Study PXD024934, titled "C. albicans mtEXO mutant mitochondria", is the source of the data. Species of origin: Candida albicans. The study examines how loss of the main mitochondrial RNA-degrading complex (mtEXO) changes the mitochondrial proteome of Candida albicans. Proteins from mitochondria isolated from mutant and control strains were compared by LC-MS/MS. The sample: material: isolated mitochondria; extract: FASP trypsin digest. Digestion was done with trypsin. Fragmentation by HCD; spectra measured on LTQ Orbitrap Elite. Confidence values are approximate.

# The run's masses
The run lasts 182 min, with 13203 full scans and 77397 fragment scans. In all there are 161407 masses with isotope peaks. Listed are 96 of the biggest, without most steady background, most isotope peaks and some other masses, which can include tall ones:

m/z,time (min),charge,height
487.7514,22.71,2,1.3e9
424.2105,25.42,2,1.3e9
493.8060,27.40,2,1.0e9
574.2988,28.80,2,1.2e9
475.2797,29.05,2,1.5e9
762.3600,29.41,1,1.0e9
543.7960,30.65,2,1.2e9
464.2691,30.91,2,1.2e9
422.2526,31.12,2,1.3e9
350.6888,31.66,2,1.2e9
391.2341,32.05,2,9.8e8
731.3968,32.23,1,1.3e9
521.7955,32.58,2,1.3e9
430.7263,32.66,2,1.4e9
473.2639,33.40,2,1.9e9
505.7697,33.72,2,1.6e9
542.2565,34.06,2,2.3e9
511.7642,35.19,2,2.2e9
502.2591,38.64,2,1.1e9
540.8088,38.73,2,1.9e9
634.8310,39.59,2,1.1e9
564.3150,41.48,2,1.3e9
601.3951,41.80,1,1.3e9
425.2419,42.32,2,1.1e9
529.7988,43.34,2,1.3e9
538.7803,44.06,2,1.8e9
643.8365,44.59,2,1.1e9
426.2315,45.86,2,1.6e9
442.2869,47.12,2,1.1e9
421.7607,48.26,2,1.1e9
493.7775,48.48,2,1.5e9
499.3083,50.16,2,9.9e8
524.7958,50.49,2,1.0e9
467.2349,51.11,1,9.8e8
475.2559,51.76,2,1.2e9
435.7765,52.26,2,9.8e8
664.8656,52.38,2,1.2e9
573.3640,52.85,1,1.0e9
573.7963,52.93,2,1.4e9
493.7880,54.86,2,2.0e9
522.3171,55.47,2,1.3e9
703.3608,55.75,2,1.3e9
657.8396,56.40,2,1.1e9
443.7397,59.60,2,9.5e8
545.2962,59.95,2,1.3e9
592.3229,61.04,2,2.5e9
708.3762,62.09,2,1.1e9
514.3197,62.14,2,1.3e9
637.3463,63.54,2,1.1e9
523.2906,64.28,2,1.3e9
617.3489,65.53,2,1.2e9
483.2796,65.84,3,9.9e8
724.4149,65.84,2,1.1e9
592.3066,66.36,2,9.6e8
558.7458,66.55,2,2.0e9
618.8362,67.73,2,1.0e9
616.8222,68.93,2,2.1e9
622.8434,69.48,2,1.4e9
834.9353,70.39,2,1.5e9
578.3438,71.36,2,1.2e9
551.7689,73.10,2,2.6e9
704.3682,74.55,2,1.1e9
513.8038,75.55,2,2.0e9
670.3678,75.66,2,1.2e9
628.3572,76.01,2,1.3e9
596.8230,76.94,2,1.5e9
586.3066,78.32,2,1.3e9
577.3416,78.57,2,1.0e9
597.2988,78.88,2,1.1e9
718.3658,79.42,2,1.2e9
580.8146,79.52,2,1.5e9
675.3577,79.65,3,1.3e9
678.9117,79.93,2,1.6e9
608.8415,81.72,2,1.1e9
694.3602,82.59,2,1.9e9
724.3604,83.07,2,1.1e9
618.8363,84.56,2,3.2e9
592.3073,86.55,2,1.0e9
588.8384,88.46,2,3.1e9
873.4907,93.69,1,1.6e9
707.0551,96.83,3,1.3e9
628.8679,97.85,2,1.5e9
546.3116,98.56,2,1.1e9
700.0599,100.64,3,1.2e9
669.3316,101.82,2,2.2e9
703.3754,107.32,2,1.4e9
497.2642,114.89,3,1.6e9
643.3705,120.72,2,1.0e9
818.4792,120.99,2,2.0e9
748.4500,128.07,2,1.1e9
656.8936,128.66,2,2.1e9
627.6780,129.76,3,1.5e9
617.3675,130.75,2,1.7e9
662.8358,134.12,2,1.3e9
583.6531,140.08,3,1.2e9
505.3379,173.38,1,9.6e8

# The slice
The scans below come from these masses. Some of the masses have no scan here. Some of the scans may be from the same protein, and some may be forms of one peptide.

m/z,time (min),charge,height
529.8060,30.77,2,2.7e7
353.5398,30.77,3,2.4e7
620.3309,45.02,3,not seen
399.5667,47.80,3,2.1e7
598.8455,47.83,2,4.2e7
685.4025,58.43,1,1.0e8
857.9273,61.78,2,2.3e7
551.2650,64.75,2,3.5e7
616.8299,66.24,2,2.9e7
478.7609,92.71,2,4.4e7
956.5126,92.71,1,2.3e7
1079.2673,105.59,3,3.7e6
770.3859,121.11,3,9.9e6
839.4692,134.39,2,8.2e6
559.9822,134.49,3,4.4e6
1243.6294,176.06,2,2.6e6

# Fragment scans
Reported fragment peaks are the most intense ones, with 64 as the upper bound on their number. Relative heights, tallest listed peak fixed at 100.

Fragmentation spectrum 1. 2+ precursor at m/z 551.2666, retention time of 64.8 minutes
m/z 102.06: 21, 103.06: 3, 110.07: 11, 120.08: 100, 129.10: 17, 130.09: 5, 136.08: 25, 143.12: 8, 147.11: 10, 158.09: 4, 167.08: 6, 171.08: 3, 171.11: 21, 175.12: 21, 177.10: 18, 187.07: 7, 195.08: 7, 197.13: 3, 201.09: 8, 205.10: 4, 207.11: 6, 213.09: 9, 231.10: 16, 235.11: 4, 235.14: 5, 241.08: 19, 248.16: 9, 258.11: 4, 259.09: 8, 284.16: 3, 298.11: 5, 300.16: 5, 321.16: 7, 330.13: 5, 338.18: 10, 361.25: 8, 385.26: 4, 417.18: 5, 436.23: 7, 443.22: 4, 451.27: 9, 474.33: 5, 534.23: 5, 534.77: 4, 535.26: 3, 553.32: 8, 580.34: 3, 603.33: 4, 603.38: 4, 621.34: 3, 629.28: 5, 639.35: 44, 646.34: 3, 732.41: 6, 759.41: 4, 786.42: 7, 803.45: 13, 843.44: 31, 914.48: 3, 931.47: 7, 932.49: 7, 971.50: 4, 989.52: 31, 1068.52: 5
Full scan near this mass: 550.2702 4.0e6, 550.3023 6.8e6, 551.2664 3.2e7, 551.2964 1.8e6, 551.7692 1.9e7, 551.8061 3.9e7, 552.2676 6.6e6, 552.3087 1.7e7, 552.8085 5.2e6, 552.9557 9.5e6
Best hit: EEGFSTLYR
Estimated confidence: 99%
Runners-up: none in contention
From: Mitochondrial thiamine pyrophosphate carrier 1 (SFC1, A0A1D8PNY6)
Assignments: 102.06: a1, 120.08: immonium F, 136.08: immonium Y, 158.09: y1-NH3, 175.12: y1, 177.10: int. GF-CO, 187.07: int. EG, 205.10: int. GF, 207.11: int. FS-CO, 231.10: a2, 235.11: int. FS, 241.08: b2-H2O, 259.09: b2, 298.11: b3-H2O, 321.16: y2-NH3, 338.18: y2, 451.27: y3, 621.34: y5-H2O, 639.35: y5, 786.42: y6, 843.44: y7
Another precursor seems to contribute: IGEAEELLTK/2 at m/z 551.81, with 147.11: y1, 171.11: b2, 248.16: y2, 300.16: b3, 361.25: y3, 474.33: y4, 603.38: y5, 629.28: b6, 732.41: y6, 803.45: y7, 989.52: y9

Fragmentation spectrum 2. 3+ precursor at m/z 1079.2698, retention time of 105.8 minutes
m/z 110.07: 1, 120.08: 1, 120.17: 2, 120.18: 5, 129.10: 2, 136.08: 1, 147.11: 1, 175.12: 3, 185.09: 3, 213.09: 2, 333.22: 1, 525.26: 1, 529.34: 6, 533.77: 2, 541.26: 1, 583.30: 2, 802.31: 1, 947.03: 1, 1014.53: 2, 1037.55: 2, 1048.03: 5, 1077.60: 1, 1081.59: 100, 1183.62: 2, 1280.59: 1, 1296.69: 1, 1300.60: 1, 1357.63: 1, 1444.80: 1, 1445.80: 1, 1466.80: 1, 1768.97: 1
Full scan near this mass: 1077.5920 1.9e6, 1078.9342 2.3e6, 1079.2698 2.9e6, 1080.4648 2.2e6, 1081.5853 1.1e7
Best hit: no confident match

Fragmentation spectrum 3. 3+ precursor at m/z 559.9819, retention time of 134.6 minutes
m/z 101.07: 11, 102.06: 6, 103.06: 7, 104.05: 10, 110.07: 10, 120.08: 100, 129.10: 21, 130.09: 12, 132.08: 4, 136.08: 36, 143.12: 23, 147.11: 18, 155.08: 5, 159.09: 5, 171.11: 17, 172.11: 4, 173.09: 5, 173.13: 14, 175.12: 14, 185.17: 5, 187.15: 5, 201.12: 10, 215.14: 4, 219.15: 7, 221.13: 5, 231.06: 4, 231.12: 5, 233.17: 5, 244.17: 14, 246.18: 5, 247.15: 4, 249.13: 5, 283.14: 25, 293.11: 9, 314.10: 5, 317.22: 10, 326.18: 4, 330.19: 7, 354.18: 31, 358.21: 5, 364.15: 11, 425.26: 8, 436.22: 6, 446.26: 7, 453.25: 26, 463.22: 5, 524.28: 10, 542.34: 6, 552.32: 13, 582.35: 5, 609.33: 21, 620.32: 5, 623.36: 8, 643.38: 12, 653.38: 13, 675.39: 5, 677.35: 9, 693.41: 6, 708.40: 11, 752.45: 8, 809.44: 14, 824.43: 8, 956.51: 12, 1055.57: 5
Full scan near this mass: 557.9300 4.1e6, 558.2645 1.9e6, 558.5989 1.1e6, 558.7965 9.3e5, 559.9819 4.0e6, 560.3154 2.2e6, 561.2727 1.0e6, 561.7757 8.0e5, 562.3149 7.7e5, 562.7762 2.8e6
Best hit: VAPGQAVVFTVYEAVK
Estimated confidence: 99%
Runners-up: none in contention
From: Mitochondrial thiamine pyrophosphate carrier 1 (SFC1, A0A1D8PNY6)
Assignments: 101.07: immonium Q, 102.06: immonium E, 120.08: immonium F, 129.10: y1-H2O, 130.09: y1-NH3, 136.08: immonium Y, 143.12: a2, 147.11: y1, 155.08: int. PG, 171.11: b2, 173.13: int. TV-CO, 201.12: int. TV, 219.15: int. VF-CO, 221.13: int. FT-CO, 246.18: y2, 247.15: int. VF, 249.13: int. FT, 283.14: int. PGQ, 293.11: int. YE, 317.22: y3, 354.18: int. APGQ, 364.15: int. YEA, 425.26: a5, 436.22: b5-NH3, 446.26: y4, 453.25: b5, 463.22: int. VYEA, 524.28: b6, 552.32: int. PGQAVV, 609.33: y5, 623.36: b7, 708.40: y6, 809.44: y7, 956.51: y8, 1055.57: y9

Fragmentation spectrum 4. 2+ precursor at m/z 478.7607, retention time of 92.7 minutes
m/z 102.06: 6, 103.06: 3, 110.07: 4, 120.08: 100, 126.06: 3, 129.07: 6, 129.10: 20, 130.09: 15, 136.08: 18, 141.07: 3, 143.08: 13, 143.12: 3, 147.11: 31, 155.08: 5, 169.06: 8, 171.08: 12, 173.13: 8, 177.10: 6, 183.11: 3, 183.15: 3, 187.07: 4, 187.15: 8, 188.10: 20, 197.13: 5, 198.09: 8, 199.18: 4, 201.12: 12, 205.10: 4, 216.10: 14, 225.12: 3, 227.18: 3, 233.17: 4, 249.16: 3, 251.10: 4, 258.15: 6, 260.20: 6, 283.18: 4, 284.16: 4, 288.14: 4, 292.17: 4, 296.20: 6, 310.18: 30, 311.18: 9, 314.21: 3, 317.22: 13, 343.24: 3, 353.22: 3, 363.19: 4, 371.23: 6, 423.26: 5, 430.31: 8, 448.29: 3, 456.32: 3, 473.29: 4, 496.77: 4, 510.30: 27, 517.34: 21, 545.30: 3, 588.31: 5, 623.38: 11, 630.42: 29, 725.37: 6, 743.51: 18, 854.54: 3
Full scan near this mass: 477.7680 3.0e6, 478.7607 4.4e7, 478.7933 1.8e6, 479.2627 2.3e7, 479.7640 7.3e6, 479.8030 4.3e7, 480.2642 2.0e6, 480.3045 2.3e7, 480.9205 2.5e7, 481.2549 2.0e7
Best hit: EGFLSLYK
Estimated confidence: 99%
Runners-up: none in contention
From: Mitochondrial thiamine pyrophosphate carrier 1 (SFC1, A0A1D8PNY6)
Assignments: 102.06: a1, 120.08: immonium F, 129.10: y1-H2O, 130.09: y1-NH3, 136.08: immonium Y, 147.11: y1, 169.06: b2-H2O, 173.13: int. LS-CO, 177.10: int. GF-CO, 183.11: int. LS-H2O, 187.07: b2, 201.12: int. LS, 205.10: int. GF, 292.17: y2-H2O, 296.20: int. LSL-H2O, 310.18: y2, 314.21: int. LSL, 423.26: y3, 510.30: y4, 623.38: y5

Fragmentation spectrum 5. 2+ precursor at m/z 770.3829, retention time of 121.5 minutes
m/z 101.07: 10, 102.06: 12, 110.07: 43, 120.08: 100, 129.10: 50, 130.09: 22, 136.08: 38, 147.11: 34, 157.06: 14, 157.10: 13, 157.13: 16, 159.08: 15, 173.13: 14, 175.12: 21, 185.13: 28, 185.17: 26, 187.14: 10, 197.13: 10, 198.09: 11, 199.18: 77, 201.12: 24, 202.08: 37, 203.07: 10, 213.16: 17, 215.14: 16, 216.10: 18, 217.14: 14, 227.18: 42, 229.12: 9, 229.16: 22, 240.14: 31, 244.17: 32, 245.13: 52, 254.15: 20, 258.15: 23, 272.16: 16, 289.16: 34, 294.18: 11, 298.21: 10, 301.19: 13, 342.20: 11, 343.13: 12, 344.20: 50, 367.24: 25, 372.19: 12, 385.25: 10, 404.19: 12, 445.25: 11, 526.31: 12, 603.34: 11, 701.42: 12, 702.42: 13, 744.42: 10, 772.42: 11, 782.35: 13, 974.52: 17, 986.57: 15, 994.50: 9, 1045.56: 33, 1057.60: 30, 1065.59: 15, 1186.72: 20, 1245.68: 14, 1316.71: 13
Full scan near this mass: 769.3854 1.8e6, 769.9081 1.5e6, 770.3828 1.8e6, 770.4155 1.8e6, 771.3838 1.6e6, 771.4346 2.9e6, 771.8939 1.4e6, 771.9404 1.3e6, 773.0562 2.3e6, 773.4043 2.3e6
Best hit: no reliable match

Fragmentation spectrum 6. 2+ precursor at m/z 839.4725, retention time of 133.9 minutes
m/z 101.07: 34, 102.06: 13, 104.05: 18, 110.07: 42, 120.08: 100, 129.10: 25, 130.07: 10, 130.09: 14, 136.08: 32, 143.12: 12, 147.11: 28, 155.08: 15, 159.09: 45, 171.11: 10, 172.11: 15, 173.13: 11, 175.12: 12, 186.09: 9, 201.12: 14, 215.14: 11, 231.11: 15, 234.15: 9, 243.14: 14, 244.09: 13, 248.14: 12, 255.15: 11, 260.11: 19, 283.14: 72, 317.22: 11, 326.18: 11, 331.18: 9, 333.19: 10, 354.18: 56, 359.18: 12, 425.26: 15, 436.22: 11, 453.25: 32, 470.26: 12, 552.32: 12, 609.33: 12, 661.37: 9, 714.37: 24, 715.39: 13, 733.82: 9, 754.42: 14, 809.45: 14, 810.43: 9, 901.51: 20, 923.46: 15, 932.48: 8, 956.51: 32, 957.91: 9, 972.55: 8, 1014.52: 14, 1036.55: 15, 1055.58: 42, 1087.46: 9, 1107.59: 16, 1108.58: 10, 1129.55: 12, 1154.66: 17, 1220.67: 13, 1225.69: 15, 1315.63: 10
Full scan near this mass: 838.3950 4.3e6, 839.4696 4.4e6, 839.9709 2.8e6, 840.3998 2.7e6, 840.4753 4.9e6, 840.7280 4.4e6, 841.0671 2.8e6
Same neutral mass as scan 3, in a different charge state. Recurring here: that scan's b2, b5, y1, y3, y5, y7, y8 and y9.
Best hit: VAPGQAVVFTVYEAVK
Estimated confidence: 99%
Runners-up: none in contention
From: Mitochondrial thiamine pyrophosphate carrier 1 (SFC1, A0A1D8PNY6)
Assignments: 101.07: immonium Q, 102.06: immonium E, 120.08: immonium F, 129.10: y1-H2O, 130.09: y1-NH3, 136.08: immonium Y, 143.12: a2, 147.11: y1, 171.11: b2, 283.14: int. PGQ, 317.22: y3, 354.18: int. APGQ, 425.26: a5, 436.22: b5-NH3, 453.25: b5, 552.32: int. PGQAVV, 609.33: y5, 754.42: y14++, 809.45: y7, 956.51: y8, 1055.58: y9, 1154.66: y10, 1225.69: y11

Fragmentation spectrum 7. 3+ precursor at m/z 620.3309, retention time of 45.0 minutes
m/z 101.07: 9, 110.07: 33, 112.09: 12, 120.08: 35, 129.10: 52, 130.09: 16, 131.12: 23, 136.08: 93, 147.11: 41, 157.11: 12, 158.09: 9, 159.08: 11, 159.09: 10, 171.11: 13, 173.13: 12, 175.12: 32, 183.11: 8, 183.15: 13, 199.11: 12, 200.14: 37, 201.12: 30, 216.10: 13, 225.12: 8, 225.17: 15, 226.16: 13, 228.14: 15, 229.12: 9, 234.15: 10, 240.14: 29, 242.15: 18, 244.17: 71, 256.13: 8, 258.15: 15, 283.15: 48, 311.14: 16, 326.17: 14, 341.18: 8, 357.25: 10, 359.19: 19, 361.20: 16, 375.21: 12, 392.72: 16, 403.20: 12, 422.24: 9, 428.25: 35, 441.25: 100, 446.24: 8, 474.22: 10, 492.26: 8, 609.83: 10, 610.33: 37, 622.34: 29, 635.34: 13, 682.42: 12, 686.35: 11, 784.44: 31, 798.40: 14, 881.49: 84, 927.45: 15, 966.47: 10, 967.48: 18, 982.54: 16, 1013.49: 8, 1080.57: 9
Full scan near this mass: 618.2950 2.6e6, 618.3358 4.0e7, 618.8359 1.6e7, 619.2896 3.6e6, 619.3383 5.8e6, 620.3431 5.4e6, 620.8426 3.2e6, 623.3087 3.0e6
Best hit: LQAQHHSMKDPLDIPK selected as M+1
Estimated confidence: 90%
Runners-up: none in contention
From: Mitochondrial thiamine pyrophosphate carrier 1 (SFC1, A0A1D8PNY6)
Assignments: 101.07: immonium Q, 110.07: immonium H, 129.10: y1-H2O, 130.09: y1-NH3, 147.11: y1, 225.12: b2-NH3, 226.16: y2-H2O, 242.15: b2, 244.17: y2, 326.17: int. DPL, 341.18: int. KDP, 357.25: y3, 441.25: b4, 474.22: int. AQHH, 682.42: y6

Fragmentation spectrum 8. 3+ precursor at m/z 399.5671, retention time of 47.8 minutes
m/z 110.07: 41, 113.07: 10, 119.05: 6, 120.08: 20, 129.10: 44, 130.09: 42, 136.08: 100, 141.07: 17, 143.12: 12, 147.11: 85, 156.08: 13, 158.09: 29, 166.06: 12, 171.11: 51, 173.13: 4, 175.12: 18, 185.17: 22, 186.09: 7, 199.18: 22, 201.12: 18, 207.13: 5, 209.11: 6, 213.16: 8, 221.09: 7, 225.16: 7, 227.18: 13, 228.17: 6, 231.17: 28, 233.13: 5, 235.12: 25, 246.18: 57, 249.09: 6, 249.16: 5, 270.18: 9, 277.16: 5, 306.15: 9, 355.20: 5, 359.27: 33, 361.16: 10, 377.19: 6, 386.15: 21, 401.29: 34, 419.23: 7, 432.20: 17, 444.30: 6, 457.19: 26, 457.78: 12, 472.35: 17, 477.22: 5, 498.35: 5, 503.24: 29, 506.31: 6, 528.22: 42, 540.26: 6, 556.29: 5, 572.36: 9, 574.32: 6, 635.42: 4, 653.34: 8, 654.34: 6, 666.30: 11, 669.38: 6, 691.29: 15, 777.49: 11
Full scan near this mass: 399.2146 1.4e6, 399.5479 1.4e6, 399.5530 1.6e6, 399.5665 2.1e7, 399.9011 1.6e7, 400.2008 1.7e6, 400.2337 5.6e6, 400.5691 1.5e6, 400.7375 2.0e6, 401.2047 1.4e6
Best hit: NAPHAAYLIVK
Estimated confidence: 99%
Runners-up: none in contention
From: Mitochondrial thiamine pyrophosphate carrier 1 (SFC1, A0A1D8PNY6)
Assignments: 110.07: immonium H, 129.10: y1-H2O, 130.09: y1-NH3, 136.08: immonium Y, 147.11: y1, 158.09: a2, 186.09: b2, 228.17: y2-H2O, 246.18: y2, 359.27: y3, 377.19: int. APHA, 419.23: int. AAYL, 457.78: y8++, 472.35: y4, 506.31: y9++, 540.26: int. PHAAY, 635.42: y5, 653.34: int. PHAAYL, 777.49: y7

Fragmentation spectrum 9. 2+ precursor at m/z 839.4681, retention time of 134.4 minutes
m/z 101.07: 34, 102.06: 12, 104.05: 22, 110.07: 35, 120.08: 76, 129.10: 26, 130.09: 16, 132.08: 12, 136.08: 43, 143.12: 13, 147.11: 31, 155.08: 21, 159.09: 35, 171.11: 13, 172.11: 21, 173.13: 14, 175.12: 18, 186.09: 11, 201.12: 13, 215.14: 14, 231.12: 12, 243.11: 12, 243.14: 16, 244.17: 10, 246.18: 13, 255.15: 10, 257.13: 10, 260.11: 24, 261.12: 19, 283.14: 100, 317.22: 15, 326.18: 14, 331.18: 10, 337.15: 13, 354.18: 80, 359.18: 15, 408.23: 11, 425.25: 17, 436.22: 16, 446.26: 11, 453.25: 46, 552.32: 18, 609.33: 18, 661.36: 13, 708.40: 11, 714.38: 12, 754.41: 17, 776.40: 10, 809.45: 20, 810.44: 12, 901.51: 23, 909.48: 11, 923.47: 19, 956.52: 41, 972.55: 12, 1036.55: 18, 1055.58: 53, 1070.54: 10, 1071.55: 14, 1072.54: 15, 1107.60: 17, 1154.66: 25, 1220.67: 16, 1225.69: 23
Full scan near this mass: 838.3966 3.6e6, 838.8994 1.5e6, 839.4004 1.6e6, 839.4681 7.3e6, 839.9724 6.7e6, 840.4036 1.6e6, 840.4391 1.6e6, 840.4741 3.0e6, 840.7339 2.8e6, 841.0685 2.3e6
Same neutral mass as scan 3, in a different charge state and at about the same time. Shared peaks include that scan's y2, y3, y4, y5, y6, y7, y8 and y9.
Best hit: VAPGQAVVFTVYEAVK
Estimated confidence: 99%
Runners-up: none in contention
From: Mitochondrial thiamine pyrophosphate carrier 1 (SFC1, A0A1D8PNY6)
Assignments: 101.07: immonium Q, 102.06: immonium E, 120.08: immonium F, 129.10: y1-H2O, 130.09: y1-NH3, 136.08: immonium Y, 143.12: a2, 147.11: y1, 171.11: b2, 246.18: y2, 257.13: int. GQA, 283.14: int. PGQ, 317.22: y3, 354.18: int. APGQ, 425.25: a5, 436.22: b5-NH3, 446.26: y4, 453.25: b5, 552.32: int. PGQAVV, 609.33: y5, 708.40: y6, 754.41: y14++, 809.45: y7, 956.52: y8, 1055.58: y9, 1154.66: y10, 1225.69: y11

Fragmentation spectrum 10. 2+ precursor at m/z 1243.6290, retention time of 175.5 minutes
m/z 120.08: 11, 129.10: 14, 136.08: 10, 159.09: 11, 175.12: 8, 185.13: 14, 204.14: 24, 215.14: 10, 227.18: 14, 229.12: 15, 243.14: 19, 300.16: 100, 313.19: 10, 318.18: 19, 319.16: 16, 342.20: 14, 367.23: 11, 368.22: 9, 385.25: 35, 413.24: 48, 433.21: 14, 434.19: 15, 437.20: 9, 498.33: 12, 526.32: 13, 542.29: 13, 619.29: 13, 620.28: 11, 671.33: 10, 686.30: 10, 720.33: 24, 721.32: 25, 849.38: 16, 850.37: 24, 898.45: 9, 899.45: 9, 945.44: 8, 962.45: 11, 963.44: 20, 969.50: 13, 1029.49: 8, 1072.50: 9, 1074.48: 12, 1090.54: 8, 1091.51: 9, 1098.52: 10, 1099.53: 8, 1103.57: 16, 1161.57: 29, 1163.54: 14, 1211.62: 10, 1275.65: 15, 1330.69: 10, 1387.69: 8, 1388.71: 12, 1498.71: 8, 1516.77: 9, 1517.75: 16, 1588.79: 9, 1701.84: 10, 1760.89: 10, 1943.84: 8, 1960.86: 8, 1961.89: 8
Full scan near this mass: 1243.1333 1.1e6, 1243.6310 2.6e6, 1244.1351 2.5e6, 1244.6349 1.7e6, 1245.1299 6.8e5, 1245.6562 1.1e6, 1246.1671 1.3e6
Best hit: not identified
Part of the spectrum fits: LADLIEENAELLAQIETWDNGK/2 at m/z 1243.13, with 185.13: b2, 204.14: y2, 300.16: b3, 318.18: y3, 413.24: b4, 433.21: y4, 526.32: b5, 720.33: y6, 849.38: y7, 898.45: b8, 962.45: y8, 1211.62: b11, 1516.77: y13, 1701.84: y15

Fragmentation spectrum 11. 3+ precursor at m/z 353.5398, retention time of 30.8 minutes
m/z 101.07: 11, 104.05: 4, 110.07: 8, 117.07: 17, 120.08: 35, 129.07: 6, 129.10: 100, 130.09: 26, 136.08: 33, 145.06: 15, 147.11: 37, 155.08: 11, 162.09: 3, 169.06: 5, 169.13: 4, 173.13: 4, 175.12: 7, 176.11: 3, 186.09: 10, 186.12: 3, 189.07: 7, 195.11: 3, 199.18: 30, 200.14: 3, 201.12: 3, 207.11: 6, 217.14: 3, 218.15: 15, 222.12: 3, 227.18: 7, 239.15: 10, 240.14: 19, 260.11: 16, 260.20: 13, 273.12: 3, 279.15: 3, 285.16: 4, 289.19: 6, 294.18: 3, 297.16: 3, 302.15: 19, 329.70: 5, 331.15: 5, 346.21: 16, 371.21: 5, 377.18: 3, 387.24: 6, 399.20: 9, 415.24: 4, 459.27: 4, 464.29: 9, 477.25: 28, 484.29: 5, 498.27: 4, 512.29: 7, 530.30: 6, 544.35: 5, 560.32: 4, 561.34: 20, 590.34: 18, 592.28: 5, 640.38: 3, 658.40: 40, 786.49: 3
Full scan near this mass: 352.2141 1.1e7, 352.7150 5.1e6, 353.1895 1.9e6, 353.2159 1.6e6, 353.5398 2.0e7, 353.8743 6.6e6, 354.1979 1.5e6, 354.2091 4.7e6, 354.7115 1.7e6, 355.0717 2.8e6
Best hit: SGQKPPGFIK
Estimated confidence: 99%
Runners-up: none in contention
From: Mitochondrial thiamine pyrophosphate carrier 1 (SFC1, A0A1D8PNY6)
Assignments: 101.07: immonium Q, 117.07: a2, 120.08: immonium F, 129.10: y1-H2O, 130.09: y1-NH3, 145.06: b2, 147.11: y1, 260.20: y2, 273.12: b3, 302.15: int. PGF, 329.70: y6++, 399.20: int. PPGF, 464.29: y4, 498.27: b5, 512.29: int. PPGFI, 561.34: y5, 658.40: y6, 786.49: y7
Another precursor seems to contribute: ILMGAAK/2 at m/z 352.21, with 218.15: y2, 227.18: b2, 289.19: y3, 346.21: y4, 415.24: b4, 477.25: y5, 590.34: y6

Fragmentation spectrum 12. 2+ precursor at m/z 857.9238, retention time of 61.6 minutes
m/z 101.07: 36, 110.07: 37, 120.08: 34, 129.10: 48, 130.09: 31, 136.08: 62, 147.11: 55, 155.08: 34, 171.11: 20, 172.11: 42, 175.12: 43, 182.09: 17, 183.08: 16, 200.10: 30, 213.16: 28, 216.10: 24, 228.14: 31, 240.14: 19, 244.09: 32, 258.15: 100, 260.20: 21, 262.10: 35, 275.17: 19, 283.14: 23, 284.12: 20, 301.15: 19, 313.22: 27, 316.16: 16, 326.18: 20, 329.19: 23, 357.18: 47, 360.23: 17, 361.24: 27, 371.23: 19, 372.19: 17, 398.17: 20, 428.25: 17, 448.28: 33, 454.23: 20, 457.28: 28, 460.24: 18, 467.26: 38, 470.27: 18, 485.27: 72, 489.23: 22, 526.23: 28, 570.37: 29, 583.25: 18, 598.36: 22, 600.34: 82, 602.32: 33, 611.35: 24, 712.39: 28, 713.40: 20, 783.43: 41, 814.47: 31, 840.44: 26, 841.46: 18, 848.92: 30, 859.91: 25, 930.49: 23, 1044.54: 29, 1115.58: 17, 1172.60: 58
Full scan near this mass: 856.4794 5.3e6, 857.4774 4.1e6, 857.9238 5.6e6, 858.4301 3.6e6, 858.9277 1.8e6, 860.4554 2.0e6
Best hit: QATNQGANFATYSTIK
Estimated confidence: 99%
Runners-up: none in contention
From: Mitochondrial thiamine pyrophosphate carrier 1 (SFC1, A0A1D8PNY6)
Assignments: 101.07: a1, 120.08: immonium F, 129.10: y1-H2O, 130.09: y1-NH3, 136.08: immonium Y, 147.11: y1, 172.11: a2, 182.09: b2-H2O, 183.08: b2-NH3, 200.10: b2, 216.10: int. TN, 260.20: y2, 283.14: b3-H2O, 284.12: b3-NH3, 301.15: b3, 361.24: y3, 398.17: b4-NH3, 448.28: y4, 526.23: b5-NH3, 583.25: b6-NH3, 611.35: y5, 712.39: y6, 783.43: y7, 848.92: precursor-H2O++, 930.49: y8, 1044.54: y9, 1115.58: y10, 1172.60: y11

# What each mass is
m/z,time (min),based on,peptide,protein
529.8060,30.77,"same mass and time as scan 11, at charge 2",SGQKPPGFIK,SFC1
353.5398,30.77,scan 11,SGQKPPGFIK,SFC1
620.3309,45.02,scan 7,LQAQHHSMKDPLDIPK selected as M+1,SFC1
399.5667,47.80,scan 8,NAPHAAYLIVK,SFC1
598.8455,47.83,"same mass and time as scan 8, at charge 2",NAPHAAYLIVK,SFC1
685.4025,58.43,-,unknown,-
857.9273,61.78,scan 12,QATNQGANFATYSTIK,SFC1
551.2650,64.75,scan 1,EEGFSTLYR,SFC1
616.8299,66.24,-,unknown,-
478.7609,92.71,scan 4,EGFLSLYK,SFC1
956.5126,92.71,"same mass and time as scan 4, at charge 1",EGFLSLYK,SFC1
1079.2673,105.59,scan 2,unknown,-
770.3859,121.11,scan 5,unknown,-
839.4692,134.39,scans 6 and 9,VAPGQAVVFTVYEAVK,SFC1
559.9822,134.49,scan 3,VAPGQAVVFTVYEAVK,SFC1
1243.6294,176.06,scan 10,unknown,-

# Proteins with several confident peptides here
- Scans 1, 3, 4, 6, 7, 8, 9, 11 and 12: 7 peptides of Mitochondrial thiamine pyrophosphate carrier 1 (SFC1, A0A1D8PNY6). These scans cover residues 44-53, 62-69, 134-149, 152-171, 180-195 and 279-294 of its 303 residues.